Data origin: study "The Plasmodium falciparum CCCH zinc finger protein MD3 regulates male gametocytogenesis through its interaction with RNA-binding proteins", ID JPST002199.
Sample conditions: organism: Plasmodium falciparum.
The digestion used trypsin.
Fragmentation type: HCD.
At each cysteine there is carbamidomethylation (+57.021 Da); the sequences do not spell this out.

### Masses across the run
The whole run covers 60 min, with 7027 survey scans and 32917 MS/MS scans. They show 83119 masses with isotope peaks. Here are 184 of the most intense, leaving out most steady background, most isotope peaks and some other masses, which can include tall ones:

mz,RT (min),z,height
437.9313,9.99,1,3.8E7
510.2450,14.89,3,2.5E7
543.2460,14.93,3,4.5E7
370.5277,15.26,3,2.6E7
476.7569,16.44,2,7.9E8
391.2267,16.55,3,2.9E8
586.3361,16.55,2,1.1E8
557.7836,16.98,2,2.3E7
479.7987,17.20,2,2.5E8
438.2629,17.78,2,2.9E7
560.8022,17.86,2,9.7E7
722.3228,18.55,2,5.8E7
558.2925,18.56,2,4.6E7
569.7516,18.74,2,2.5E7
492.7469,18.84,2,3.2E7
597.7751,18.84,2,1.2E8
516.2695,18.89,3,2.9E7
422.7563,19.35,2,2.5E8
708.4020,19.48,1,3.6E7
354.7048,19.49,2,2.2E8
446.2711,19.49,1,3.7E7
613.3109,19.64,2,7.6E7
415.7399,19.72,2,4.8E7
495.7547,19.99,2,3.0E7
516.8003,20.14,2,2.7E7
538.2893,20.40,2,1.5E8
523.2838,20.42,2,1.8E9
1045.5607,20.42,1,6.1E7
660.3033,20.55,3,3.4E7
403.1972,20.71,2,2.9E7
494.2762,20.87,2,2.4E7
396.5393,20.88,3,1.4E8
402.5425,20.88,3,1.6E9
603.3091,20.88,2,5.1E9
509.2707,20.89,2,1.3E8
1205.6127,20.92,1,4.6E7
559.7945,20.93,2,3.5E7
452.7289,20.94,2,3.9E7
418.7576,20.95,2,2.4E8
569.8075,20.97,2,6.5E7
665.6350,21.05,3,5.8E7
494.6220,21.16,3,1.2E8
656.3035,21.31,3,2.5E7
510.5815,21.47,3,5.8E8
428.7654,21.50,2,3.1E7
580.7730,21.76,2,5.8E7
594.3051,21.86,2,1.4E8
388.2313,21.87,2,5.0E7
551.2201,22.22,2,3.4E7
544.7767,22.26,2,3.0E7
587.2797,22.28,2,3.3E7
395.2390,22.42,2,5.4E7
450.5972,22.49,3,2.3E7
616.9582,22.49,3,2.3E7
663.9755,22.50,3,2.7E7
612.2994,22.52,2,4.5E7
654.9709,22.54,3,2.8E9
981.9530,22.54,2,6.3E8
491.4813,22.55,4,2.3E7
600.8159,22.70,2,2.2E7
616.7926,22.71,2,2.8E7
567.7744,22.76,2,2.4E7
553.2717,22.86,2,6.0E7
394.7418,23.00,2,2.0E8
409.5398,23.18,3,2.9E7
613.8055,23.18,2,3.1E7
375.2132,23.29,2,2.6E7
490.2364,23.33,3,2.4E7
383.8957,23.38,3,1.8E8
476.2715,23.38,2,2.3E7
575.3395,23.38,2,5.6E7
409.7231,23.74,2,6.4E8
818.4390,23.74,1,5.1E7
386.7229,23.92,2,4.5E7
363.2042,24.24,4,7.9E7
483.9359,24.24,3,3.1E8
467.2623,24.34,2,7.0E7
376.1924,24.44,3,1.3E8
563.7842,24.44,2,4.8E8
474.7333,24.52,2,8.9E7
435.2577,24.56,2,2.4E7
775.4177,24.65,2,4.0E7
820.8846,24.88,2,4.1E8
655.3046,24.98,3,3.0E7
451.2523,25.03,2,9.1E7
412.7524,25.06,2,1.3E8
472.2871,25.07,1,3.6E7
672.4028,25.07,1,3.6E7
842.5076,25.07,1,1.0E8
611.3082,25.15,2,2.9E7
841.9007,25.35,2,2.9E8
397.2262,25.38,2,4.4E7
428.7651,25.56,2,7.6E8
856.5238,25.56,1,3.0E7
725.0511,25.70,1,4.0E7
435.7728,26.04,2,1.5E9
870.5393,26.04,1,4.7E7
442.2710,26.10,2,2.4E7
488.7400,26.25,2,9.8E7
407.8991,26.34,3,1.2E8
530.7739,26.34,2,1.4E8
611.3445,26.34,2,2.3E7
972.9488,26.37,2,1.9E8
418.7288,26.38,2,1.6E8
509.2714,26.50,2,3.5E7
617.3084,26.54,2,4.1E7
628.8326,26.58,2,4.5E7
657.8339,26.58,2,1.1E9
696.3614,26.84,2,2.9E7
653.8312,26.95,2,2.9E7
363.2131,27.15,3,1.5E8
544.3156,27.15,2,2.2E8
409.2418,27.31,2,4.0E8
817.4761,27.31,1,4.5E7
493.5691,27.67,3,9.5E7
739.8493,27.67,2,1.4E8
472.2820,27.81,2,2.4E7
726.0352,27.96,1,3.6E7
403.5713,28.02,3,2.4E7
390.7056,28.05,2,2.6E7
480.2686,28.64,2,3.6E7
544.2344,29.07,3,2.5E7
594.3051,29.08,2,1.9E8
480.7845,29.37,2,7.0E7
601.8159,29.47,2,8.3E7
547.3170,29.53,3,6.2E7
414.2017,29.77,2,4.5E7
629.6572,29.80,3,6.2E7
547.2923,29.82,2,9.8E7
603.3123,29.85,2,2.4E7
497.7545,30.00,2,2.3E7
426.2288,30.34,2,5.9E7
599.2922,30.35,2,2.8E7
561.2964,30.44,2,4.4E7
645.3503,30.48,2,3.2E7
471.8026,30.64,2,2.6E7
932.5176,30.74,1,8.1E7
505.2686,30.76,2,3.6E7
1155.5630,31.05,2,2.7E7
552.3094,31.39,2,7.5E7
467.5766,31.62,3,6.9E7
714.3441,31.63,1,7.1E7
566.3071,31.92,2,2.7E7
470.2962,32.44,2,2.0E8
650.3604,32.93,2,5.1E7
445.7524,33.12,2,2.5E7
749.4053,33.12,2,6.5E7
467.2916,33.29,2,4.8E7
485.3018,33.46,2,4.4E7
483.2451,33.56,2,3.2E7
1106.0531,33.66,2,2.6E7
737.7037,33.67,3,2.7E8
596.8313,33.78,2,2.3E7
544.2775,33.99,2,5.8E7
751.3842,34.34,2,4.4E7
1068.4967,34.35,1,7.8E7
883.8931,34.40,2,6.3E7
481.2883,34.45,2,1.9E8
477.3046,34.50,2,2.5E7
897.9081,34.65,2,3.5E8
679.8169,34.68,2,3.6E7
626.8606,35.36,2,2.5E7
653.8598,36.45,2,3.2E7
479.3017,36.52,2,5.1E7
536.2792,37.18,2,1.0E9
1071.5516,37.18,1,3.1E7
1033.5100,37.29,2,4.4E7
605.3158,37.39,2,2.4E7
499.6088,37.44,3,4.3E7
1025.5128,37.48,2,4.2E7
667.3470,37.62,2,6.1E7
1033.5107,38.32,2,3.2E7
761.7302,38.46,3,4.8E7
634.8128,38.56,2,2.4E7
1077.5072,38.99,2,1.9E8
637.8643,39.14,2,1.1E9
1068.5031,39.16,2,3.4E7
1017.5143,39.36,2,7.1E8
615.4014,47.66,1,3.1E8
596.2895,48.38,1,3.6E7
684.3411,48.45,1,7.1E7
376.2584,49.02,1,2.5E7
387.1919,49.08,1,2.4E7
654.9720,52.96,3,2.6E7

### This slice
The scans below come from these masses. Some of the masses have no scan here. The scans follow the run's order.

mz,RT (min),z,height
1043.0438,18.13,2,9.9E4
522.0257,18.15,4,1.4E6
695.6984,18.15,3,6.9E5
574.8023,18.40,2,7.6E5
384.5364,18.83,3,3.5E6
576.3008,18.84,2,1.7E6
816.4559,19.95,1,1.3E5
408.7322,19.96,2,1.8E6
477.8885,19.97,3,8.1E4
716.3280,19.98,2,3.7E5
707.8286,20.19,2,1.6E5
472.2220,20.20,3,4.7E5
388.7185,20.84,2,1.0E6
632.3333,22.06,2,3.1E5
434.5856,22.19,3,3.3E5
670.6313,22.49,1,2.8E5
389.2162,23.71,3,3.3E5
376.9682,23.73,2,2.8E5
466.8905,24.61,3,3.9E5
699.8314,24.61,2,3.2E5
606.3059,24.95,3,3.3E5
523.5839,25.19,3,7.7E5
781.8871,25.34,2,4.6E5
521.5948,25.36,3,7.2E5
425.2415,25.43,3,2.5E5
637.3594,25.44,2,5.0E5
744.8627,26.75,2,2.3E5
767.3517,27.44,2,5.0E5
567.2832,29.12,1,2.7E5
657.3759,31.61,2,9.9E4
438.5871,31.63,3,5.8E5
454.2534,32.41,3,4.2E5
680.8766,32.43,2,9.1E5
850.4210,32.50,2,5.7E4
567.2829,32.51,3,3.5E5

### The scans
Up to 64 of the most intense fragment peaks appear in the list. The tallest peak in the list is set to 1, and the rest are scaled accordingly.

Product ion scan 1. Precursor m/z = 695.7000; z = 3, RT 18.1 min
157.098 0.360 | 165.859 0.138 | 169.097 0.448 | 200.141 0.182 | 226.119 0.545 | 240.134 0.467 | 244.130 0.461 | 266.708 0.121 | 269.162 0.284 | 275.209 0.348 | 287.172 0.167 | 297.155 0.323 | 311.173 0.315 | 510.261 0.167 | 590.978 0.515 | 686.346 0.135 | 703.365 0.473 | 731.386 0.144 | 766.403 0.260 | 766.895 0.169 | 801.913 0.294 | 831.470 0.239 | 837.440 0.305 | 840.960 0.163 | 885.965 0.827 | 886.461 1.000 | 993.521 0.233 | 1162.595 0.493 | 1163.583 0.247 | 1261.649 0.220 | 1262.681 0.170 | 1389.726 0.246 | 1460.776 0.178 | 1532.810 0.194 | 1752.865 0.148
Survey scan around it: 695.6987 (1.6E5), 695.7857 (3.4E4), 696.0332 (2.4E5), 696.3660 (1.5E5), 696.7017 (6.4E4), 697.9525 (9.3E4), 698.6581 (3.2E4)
Best match: VGSAPAAAAQVTTEKPSEDKK [0.99]
Peak assignments: 157.098 is b2; 169.097 is int(AP); 226.119 is b3-18; 240.134 is int(APA); 244.130 is b3; 275.209 is y2; 297.155 is b4-18; 311.173 is int(APAA); 686.346 is y6-17; 703.365 is y6; 731.386 is b16-18^2; 766.403 is y14^2; 801.913 is y15^2; 837.440 is y16^2; 885.965 is y17^2; 886.461 is y17^2 13C; 993.521 is y20^2; 1162.595 is y10; 1389.726 is y12; 1460.776 is y13

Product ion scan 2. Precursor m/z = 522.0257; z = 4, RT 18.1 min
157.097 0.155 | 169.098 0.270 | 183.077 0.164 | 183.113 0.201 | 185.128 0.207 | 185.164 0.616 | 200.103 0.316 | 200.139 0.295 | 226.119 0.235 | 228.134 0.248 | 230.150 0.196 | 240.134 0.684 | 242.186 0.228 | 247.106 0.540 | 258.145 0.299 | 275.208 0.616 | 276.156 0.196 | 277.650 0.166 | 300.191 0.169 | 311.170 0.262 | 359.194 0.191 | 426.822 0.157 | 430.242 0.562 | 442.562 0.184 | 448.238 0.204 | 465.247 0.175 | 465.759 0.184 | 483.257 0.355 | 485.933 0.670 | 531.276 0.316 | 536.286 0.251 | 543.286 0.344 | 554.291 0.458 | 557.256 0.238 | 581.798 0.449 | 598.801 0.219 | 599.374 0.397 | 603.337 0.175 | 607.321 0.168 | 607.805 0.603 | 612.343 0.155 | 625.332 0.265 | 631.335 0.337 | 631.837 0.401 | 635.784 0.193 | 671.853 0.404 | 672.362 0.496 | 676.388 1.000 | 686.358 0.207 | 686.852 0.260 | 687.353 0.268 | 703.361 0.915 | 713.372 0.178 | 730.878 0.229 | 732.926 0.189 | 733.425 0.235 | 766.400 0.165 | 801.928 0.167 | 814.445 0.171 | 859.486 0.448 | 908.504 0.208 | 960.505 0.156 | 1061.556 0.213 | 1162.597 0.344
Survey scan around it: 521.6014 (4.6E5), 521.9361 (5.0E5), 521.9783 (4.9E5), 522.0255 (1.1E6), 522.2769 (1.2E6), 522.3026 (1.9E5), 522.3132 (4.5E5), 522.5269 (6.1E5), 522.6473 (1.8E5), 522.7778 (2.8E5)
Same neutral mass as scan 1, at another charge and at about the same time. Shared peaks include scan 1's b2, y2, y6, y10, y14^2 and y15^2.
Best match: VGSAPAAAAQVTTEKPSEDKK [0.99]
Peak assignments: 157.097 is b2; 226.119 is b3-18; 240.134 is int(APA); 275.208 is y2; 311.170 is int(APAA); 359.194 is int(TEK); 465.247 is b6-18; 483.257 is b6; 531.276 is y9^2; 536.286 is b7-18; 554.291 is b7; 557.256 is int(PSEDK); 581.798 is y10^2; 607.321 is b8-18; 625.332 is b8; 631.335 is y11^2; 631.837 is y11^2 13C; 686.358 is y12-18^2; 686.852 is y12-17^2; 687.353 is y12-17^2 13C; 703.361 is y6; 730.878 is y13^2; 766.400 is y14^2; 801.928 is y15^2; 814.445 is y7-17; 960.505 is y8; 1061.556 is y9; 1162.597 is y10

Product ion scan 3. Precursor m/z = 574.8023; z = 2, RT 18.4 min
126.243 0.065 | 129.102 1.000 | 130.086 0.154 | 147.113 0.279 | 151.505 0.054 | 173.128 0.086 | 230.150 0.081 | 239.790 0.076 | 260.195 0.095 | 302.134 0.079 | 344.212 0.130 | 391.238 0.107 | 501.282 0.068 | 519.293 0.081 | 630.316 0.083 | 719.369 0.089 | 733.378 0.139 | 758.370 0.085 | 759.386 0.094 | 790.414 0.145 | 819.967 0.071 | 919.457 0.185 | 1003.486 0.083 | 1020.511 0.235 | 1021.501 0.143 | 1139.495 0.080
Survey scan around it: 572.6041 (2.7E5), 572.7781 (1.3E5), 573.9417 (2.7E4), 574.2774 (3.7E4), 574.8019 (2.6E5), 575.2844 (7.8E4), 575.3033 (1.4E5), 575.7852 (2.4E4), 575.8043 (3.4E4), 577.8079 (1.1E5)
Best match: KTEAAEQMLK [0.99]
Peak assignments: 129.102 is y1-18; 130.086 is y1-17; 147.113 is y1; 230.150 is b2; 260.195 is y2; 302.134 is int(TEA); 391.238 is y3; 501.282 is y4-18; 519.293 is y4; 630.316 is b6; 719.369 is y6; 758.370 is b7; 790.414 is y7; 919.457 is y8; 1003.486 is y9-17; 1020.511 is y9

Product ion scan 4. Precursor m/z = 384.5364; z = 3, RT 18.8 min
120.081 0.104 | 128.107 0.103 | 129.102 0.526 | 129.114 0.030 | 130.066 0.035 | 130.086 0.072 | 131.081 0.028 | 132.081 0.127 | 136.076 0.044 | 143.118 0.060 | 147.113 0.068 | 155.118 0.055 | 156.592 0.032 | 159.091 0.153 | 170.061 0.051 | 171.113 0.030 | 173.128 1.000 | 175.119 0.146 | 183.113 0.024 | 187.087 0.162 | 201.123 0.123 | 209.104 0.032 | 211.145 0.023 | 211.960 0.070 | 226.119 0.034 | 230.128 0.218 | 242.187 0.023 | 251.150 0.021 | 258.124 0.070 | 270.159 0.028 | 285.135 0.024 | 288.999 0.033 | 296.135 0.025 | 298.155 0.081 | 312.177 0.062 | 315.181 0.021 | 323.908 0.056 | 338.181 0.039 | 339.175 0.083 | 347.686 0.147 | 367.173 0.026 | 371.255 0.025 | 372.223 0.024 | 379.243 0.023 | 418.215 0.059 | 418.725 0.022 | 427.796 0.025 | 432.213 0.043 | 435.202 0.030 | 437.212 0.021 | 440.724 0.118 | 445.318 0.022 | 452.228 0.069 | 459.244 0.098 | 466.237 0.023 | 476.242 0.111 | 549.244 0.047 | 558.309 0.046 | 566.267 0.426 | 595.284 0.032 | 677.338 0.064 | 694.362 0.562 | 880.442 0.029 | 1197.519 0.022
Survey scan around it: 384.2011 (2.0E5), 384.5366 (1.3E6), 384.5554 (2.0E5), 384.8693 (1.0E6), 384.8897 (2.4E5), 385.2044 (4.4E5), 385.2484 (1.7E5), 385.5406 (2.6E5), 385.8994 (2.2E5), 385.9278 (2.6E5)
Best match: TVAWKNNYR [0.99]
Peak assignments: 129.114 is Imm-R; 136.076 is Imm-Y; 143.118 is int(VA-28); 159.091 is Imm-W; 171.113 is int(VA); 173.128 is a2; 175.119 is y1; 183.113 is b2-18; 201.123 is b2; 230.128 is int(AW-28); 258.124 is int(AW); 315.181 is int(WK); 338.181 is y2; 339.175 is y5-17^2; 347.686 is y5^2; 432.213 is y6-17^2; 435.202 is y3-17; 440.724 is y6^2; 452.228 is y3; 476.242 is y7^2; 549.244 is y4-17; 566.267 is y4; 677.338 is y5-17; 694.362 is y5; 880.442 is y6

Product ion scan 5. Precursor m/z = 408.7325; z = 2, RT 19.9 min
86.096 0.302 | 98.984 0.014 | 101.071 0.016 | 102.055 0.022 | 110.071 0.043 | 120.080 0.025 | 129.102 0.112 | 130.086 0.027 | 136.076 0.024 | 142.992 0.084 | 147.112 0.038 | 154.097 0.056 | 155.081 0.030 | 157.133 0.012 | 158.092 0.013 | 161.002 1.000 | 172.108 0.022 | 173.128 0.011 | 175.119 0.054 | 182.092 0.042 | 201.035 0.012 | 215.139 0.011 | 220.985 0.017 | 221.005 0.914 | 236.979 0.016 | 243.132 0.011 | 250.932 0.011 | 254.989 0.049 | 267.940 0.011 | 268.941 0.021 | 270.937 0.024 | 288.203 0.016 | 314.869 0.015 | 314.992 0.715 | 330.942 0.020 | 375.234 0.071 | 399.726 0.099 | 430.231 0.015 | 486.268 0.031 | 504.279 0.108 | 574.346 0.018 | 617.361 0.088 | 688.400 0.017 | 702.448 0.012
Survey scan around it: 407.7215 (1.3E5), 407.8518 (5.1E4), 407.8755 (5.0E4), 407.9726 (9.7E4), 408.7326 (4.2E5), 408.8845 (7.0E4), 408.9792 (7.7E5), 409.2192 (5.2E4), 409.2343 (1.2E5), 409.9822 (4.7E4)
Best match: QAIESLR [0.99]
Peak assignments: 86.096 is Imm-L/I; 101.071 is a1; 102.055 is Imm-E; 158.092 is y1-17; 172.108 is a2; 175.119 is y1; 182.092 is b2-18; 288.203 is y2; 375.234 is y3; 399.726 is prec-18^2; 486.268 is y4-18; 504.279 is y4; 617.361 is y5; 688.400 is y6

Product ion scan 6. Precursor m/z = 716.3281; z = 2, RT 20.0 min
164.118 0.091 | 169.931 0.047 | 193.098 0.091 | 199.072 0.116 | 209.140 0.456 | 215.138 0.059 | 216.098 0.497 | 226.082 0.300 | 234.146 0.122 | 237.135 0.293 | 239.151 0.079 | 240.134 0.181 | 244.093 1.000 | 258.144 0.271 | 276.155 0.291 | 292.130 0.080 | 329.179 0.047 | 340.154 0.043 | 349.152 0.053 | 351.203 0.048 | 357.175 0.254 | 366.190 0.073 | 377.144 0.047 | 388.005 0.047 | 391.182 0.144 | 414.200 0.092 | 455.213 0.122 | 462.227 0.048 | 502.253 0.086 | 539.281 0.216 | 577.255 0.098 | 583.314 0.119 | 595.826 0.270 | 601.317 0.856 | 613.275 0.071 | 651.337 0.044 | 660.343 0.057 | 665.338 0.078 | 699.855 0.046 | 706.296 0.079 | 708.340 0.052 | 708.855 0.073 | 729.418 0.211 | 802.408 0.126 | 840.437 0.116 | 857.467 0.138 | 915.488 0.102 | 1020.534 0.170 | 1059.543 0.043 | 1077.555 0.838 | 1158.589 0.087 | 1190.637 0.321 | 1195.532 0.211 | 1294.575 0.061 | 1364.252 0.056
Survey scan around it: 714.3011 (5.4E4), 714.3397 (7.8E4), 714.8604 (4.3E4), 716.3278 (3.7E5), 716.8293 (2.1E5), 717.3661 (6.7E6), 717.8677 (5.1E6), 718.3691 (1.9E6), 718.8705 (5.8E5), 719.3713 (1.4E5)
Best match: HVFNDLENNDSK [0.99]
Peak assignments: 209.140 is a2; 234.146 is y2; 237.135 is b2; 366.190 is b3-18; 577.255 is y5; 613.275 is b5; 706.296 is y6; 708.340 is b6-18; 1195.532 is y10; 1294.575 is y11

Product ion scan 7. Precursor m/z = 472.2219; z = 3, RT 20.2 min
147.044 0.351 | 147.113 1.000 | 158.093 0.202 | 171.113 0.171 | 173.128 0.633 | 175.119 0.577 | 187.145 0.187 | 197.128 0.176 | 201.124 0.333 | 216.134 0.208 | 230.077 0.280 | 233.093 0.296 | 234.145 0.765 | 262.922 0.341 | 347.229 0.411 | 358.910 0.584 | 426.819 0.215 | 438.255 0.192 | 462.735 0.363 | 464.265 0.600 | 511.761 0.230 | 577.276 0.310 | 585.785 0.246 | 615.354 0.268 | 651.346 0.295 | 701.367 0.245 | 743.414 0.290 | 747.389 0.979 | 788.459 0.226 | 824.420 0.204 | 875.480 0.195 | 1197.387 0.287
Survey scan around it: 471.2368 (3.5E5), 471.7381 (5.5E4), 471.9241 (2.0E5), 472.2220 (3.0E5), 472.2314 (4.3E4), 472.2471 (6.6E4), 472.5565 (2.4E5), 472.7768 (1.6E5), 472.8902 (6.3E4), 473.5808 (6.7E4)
Best match: YNDM(+15.99)KGLDDLSK [0.99]
Peak assignments: 147.113 is y1; 216.134 is y2-18; 234.145 is y2; 347.229 is y3; 511.761 is y9^2; 747.389 is y7; 875.480 is y8

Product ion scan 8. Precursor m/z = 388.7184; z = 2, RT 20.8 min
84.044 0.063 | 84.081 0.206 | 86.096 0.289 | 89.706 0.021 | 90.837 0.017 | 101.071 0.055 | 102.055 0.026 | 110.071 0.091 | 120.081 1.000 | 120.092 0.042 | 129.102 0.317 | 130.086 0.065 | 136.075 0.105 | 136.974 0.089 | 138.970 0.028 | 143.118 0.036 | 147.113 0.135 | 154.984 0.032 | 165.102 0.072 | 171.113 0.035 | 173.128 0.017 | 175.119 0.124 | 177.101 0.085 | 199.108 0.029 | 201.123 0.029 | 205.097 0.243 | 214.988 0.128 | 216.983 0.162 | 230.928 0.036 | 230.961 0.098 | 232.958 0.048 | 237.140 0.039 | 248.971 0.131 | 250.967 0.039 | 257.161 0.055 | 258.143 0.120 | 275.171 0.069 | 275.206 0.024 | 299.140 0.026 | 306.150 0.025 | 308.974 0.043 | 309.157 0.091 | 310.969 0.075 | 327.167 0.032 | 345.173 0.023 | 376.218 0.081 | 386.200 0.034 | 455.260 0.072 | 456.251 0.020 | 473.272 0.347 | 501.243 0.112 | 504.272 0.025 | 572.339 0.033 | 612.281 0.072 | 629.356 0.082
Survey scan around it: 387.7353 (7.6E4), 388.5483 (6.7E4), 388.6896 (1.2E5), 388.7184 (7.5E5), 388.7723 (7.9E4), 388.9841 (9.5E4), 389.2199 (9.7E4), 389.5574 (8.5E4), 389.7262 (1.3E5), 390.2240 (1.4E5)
Best match: FGVPTQK [0.99]
Peak assignments: 84.044 is Imm-Q-17; 84.081 is Imm-K-17; 101.071 is Imm-Q; 120.081 is Imm-F; 129.102 is y1-18; 130.086 is y1-17; 147.113 is y1; 171.113 is int(PT-28); 177.101 is a2; 199.108 is int(PT); 205.097 is b2; 237.140 is y4^2; 257.161 is y2-18; 258.143 is y2-17; 275.171 is y2; 309.157 is int(PTQ-18); 327.167 is int(PTQ); 376.218 is y3; 455.260 is y4-18; 473.272 is y4; 572.339 is y5; 629.356 is y6

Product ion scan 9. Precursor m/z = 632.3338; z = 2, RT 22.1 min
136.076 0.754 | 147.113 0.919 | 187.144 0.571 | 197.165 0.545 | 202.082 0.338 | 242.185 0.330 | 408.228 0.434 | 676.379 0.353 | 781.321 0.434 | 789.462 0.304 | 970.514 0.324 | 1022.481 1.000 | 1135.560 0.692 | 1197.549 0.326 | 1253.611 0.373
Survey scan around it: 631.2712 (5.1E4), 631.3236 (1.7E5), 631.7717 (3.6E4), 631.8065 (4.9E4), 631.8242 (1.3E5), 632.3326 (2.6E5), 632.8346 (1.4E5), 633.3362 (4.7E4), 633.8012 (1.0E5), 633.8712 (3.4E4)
Best match: KLLQDEENFK [0.99]
Peak assignments: 147.113 is y1; 242.185 is b2; 408.228 is y3; 781.321 is y6; 1022.481 is y8; 1135.560 is y9

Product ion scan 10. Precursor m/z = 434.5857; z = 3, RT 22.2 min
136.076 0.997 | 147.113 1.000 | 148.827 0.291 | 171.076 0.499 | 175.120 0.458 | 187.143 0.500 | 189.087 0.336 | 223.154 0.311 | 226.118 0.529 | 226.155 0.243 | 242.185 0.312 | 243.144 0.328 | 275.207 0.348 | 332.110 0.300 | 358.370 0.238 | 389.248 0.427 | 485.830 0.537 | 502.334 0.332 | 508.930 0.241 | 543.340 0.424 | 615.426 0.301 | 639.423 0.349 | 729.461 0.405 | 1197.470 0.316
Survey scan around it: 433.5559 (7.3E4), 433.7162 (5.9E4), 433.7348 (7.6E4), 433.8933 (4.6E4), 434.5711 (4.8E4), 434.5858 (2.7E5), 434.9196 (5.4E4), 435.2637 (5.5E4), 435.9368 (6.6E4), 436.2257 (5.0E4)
Best match: TDDLKNIINKK [0.99]
Peak assignments: 147.113 is y1; 189.087 is a2; 242.185 is int(LK); 243.144 is int(KN); 275.207 is y2; 332.110 is b3; 389.248 is y3; 485.830 is y8^2; 502.334 is y4; 543.340 is y9^2; 615.426 is y5; 729.461 is y6

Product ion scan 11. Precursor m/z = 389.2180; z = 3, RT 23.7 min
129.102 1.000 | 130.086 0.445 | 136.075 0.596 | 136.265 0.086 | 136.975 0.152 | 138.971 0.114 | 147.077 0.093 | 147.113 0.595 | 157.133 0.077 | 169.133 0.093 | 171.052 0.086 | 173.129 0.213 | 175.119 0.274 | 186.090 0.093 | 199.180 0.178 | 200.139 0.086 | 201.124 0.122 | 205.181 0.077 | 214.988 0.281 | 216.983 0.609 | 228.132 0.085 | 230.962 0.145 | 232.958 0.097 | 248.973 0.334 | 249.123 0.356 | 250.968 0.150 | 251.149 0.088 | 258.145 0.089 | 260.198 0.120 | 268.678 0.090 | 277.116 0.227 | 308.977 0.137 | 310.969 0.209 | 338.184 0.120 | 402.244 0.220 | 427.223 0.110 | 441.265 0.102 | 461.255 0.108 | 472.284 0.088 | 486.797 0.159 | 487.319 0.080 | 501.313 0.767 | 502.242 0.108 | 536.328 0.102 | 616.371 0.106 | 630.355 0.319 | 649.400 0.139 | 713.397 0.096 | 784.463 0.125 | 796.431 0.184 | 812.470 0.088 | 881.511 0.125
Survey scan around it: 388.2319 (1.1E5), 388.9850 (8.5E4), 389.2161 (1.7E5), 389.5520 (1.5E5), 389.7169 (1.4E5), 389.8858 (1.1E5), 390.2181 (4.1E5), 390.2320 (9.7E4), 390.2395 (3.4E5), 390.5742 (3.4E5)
Best match: unknown

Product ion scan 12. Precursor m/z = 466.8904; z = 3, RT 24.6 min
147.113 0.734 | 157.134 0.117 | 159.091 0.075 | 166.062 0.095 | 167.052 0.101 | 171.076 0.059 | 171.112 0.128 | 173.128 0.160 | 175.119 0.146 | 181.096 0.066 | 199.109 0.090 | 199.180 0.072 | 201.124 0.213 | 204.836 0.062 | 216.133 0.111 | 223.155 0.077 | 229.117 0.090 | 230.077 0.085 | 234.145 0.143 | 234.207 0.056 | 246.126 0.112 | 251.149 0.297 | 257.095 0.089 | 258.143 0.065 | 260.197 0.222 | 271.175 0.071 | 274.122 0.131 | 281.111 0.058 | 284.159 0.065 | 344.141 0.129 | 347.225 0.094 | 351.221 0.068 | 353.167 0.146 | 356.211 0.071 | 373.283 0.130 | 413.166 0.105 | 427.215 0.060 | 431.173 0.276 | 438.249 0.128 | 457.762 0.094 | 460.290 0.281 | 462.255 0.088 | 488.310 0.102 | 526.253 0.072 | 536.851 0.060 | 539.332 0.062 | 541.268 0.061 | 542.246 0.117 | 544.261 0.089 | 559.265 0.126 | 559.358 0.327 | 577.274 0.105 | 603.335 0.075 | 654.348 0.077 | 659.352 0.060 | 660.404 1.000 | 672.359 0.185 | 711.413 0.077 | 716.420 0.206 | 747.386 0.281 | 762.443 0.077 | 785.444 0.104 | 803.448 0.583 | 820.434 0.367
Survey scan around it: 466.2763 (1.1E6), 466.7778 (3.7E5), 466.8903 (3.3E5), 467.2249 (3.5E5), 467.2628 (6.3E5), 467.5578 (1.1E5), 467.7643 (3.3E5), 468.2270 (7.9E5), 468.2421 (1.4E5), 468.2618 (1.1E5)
Against scan 7, this peptide measures about 15.99 Da lighter. Shared peaks include scan 7's y1, y2, y3 and y7.
Best match: YNDMKGLDDLSK [0.99]
Peak assignments: 147.113 is y1; 216.133 is y2-18; 234.145 is y2; 347.225 is y3; 431.173 is int(DDLS); 438.249 is y8^2; 462.255 is y4; 559.265 is y5-18; 577.274 is y5; 672.359 is y6-18; 747.386 is y7

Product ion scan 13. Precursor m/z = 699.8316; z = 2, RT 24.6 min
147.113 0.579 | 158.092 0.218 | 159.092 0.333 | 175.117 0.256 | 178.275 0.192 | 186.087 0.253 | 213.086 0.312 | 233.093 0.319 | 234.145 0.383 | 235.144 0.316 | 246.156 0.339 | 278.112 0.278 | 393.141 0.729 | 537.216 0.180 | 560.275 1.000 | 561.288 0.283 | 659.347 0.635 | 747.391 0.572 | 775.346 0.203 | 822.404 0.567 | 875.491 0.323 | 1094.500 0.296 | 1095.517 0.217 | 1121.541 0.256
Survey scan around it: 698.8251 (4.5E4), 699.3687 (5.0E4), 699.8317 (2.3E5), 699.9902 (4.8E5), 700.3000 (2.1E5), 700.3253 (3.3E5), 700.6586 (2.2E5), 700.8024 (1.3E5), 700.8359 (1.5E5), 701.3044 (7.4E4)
Same neutral mass as scan 12, in a different charge state and at about the same time. Recurring here: that scan's y1, y2 and y7.
Best match: YNDMKGLDDLSK [0.99]
Peak assignments: 147.113 is y1; 234.145 is y2; 278.112 is b2; 393.141 is b3; 561.288 is y10^2; 747.391 is y7; 875.491 is y8; 1121.541 is y10

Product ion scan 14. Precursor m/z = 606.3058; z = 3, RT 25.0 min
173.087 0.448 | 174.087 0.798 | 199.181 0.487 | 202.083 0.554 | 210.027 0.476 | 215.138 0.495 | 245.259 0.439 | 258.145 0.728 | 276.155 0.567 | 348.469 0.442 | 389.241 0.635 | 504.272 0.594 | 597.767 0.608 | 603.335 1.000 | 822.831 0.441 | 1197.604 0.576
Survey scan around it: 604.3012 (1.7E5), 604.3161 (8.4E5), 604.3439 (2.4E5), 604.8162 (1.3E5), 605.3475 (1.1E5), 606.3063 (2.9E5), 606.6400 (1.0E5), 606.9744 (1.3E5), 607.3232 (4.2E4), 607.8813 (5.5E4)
Best match: NSNTNNVDKNIVDLEK [0.90]
Peak assignments: 174.087 is a2; 202.083 is b2; 258.145 is y2-18; 276.155 is y2; 389.241 is y3; 504.272 is y4; 603.335 is y5

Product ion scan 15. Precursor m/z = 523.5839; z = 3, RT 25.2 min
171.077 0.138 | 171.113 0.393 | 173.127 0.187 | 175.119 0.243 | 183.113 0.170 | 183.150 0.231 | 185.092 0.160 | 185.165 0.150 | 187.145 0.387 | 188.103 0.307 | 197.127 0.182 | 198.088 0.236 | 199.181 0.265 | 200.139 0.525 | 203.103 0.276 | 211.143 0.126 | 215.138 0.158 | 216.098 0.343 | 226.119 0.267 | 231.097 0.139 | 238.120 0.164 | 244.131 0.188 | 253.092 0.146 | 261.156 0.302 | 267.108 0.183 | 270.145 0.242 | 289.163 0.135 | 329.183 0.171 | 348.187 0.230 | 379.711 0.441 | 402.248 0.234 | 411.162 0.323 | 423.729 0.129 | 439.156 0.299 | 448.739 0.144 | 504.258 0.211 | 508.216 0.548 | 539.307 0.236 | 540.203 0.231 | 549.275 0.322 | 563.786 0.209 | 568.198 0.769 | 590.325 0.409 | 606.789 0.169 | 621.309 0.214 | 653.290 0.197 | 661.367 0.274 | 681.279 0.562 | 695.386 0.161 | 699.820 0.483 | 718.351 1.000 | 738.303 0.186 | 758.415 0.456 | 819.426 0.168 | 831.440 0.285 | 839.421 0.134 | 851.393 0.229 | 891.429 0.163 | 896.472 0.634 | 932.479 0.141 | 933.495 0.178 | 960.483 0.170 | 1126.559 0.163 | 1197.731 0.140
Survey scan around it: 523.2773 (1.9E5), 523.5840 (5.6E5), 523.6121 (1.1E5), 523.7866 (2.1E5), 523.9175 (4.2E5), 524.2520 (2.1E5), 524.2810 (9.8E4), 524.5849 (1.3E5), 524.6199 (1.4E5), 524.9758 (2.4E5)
Best match: GLGEDHELPLCSNK [0.99]
Peak assignments: 171.113 is b2; 200.139 is a3; 244.131 is y2-17; 261.156 is y2; 348.187 is y3; 439.156 is int(GEDH); 508.216 is y4; 549.275 is y9^2; 606.789 is y10^2; 621.309 is y5; 699.820 is y12^2; 718.351 is y6; 738.303 is b7; 831.440 is y7; 851.393 is b8; 960.483 is y8

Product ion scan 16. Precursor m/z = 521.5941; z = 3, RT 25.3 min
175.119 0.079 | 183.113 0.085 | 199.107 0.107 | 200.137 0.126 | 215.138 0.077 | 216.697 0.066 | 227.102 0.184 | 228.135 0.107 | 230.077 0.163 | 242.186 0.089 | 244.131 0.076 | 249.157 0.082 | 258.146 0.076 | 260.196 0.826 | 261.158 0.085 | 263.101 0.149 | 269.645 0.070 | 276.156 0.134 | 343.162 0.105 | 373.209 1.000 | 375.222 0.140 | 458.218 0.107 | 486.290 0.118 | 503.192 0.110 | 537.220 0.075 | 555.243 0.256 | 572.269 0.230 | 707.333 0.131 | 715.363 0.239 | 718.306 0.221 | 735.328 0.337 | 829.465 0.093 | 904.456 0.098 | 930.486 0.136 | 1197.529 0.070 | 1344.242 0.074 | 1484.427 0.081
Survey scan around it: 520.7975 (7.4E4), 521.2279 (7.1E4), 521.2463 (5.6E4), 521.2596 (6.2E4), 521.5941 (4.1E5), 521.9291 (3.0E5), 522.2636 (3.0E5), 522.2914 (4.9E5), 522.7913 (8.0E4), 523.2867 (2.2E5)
Best match: KAEENYLNDIPEK [0.99]
Peak assignments: 183.113 is b2-17; 199.107 is int(PE-28); 200.137 is b2; 227.102 is int(PE); 228.135 is int(LN); 230.077 is int(ND); 258.146 is y2-18; 276.156 is y2; 343.162 is int(LND); 373.209 is y3; 458.218 is b4; 486.290 is y4; 555.243 is b5-17; 572.269 is b5; 707.333 is a6; 715.363 is y6; 718.306 is b6-17; 735.328 is b6

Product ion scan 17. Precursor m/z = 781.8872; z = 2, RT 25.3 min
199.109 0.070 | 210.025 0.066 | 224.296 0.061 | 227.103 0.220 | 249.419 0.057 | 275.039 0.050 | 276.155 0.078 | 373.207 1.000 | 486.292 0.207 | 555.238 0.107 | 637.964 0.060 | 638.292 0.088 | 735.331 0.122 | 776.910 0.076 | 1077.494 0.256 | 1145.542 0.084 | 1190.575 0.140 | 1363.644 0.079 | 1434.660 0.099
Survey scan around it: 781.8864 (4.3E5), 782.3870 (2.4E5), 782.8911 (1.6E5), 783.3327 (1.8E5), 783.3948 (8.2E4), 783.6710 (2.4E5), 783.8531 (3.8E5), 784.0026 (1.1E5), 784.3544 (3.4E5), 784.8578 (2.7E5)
The same neutral mass as scan 16, at another charge and at about the same time. Recurring here: scan 16's b6, y2, y3 and y4.
Best match: KAEENYLNDIPEK [0.99]
Peak assignments: 199.109 is int(PE-28); 227.103 is int(PE); 276.155 is y2; 373.207 is y3; 486.292 is y4; 555.238 is b5-17; 735.331 is b6; 1077.494 is b9; 1190.575 is b10; 1363.644 is y11; 1434.660 is y12

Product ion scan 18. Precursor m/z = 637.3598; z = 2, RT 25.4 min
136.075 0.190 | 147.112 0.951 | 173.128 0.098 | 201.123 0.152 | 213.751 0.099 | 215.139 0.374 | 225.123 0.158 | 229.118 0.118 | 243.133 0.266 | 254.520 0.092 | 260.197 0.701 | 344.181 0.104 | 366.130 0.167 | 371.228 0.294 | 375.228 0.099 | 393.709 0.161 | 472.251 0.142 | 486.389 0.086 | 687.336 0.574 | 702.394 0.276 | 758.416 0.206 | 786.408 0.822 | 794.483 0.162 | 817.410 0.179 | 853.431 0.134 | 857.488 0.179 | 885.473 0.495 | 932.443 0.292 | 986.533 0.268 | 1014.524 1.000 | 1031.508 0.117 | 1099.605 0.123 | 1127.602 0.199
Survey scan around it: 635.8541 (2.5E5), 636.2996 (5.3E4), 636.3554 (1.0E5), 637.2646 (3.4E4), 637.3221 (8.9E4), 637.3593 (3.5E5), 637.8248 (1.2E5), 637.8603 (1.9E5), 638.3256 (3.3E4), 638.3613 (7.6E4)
Best match: SRIDTNVVELK [0.98]
Peak assignments: 147.112 is y1; 201.123 is int(ID-28); 215.139 is int(EL-28); 225.123 is int(EL-18); 229.118 is int(ID); 243.133 is int(EL); 260.197 is y2; 344.181 is b6^2; 371.228 is y3-18; 393.709 is b7^2; 472.251 is b4; 687.336 is b6; 758.416 is a7; 786.408 is b7; 857.488 is a8; 885.473 is b8; 1014.524 is b9; 1099.605 is a10; 1127.602 is b10

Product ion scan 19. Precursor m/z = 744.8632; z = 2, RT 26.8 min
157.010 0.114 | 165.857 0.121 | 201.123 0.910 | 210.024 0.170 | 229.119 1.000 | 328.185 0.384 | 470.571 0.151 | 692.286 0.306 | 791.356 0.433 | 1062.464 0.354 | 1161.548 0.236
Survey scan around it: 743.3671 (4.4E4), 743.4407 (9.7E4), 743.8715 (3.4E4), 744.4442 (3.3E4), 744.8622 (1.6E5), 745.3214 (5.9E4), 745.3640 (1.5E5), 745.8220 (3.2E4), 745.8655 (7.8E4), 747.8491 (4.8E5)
Best match: DIVVDGVVNNDDSK [0.90]
Peak assignments: 201.123 is a2; 229.119 is b2; 328.185 is b3; 692.286 is y6; 791.356 is y7; 1062.464 is y10; 1161.548 is y11

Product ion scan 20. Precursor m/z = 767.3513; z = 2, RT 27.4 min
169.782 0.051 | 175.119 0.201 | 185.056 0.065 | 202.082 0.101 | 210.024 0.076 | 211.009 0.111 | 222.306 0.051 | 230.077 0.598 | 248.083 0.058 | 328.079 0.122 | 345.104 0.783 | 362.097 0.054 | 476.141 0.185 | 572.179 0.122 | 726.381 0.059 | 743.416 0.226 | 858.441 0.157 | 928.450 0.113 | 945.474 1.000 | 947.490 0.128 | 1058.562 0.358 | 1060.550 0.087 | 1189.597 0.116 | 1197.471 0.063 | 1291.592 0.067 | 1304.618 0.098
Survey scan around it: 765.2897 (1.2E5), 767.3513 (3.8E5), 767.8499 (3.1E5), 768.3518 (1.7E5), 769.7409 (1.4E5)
Best match: NDDMISDNNNIIR [0.99]
Peak assignments: 175.119 is y1; 202.082 is a2; 230.077 is b2; 328.079 is b3-17; 345.104 is b3; 476.141 is b4; 743.416 is y6; 858.441 is y7; 928.450 is y8-17; 945.474 is y8; 1058.562 is y9; 1189.597 is y10; 1304.618 is y11

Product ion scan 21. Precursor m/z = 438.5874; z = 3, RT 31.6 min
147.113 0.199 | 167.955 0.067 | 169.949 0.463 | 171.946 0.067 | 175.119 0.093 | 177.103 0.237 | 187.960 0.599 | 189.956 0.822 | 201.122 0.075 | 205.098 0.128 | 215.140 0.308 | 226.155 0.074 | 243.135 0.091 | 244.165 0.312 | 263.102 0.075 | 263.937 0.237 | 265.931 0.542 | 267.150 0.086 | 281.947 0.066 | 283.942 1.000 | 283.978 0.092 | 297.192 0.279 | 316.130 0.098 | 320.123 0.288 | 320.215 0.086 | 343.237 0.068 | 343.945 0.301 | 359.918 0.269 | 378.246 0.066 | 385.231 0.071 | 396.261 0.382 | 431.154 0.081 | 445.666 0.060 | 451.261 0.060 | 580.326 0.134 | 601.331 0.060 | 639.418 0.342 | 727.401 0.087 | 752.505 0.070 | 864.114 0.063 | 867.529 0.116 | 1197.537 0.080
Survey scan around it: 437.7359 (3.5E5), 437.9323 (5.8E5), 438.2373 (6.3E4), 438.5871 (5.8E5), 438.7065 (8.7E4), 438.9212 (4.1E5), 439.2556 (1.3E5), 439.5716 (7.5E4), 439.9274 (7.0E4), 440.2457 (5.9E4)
Best match: IEGFDLPAKVPK [0.99]
Peak assignments: 147.113 is y1; 215.140 is a2; 226.155 is y2-18; 243.135 is b2; 244.165 is y2; 320.215 is y6^2; 343.237 is y3; 639.418 is y6; 752.505 is y7; 867.529 is y8

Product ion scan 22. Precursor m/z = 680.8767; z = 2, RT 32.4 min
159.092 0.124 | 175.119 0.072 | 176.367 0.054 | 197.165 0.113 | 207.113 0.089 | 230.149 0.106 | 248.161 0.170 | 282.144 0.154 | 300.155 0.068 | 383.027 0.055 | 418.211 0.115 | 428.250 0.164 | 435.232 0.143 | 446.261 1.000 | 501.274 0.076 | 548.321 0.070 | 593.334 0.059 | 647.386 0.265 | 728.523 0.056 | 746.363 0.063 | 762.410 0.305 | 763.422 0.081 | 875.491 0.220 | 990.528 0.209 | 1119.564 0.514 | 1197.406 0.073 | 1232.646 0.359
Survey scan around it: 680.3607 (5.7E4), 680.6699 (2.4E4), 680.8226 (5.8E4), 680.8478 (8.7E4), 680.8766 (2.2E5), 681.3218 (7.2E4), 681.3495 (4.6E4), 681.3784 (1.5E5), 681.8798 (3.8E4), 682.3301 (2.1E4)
Best match: KLEDIDVLPYR [0.99]
Peak assignments: 175.119 is y1; 418.211 is y3-17; 435.232 is y3; 548.321 is y4; 647.386 is y5; 762.410 is y6; 875.491 is y7; 990.528 is y8; 1119.564 is y9; 1232.646 is y10

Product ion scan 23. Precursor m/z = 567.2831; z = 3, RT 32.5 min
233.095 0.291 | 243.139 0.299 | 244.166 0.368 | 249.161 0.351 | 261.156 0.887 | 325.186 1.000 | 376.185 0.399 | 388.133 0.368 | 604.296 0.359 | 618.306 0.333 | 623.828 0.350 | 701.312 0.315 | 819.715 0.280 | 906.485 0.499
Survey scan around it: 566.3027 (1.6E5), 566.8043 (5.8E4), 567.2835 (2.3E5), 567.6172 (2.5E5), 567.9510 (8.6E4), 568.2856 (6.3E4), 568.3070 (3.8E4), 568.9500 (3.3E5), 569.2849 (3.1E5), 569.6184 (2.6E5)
Best match: IKYIMGEFNDLDNK [0.90]
Peak assignments: 261.156 is y2; 325.186 is b5^2; 376.185 is y3; 604.296 is y5; 701.312 is y6-17

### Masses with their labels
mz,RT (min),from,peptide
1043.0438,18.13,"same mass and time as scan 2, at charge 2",VGSAPAAAAQVTTEKPSEDKK
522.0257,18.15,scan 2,VGSAPAAAAQVTTEKPSEDKK
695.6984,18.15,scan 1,VGSAPAAAAQVTTEKPSEDKK
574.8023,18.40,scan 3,KTEAAEQMLK
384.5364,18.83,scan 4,TVAWKNNYR
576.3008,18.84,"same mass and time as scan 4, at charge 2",TVAWKNNYR
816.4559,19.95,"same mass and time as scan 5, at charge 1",QAIESLR
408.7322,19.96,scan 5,QAIESLR
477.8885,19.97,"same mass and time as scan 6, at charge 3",HVFNDLENNDSK
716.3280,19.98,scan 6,HVFNDLENNDSK
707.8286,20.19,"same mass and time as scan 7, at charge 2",YNDM(+15.99)KGLDDLSK
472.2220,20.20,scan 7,YNDM(+15.99)KGLDDLSK
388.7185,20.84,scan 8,FGVPTQK
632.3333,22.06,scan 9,KLLQDEENFK
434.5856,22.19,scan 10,TDDLKNIINKK
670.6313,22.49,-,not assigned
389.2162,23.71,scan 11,not assigned
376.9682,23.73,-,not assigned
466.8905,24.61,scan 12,YNDMKGLDDLSK
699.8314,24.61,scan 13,YNDMKGLDDLSK
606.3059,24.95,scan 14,NSNTNNVDKNIVDLEK
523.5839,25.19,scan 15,GLGEDHELPLCSNK
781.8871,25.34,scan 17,KAEENYLNDIPEK
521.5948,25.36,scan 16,KAEENYLNDIPEK
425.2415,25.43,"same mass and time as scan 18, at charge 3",SRIDTNVVELK
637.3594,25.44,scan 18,SRIDTNVVELK
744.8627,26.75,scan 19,DIVVDGVVNNDDSK
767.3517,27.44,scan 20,NDDMISDNNNIIR
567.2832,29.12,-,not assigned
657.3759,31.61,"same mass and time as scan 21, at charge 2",IEGFDLPAKVPK
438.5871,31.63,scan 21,IEGFDLPAKVPK
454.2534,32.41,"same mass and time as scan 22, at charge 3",KLEDIDVLPYR
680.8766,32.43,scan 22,KLEDIDVLPYR
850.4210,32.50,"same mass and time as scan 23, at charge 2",IKYIMGEFNDLDNK
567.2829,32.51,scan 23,IKYIMGEFNDLDNK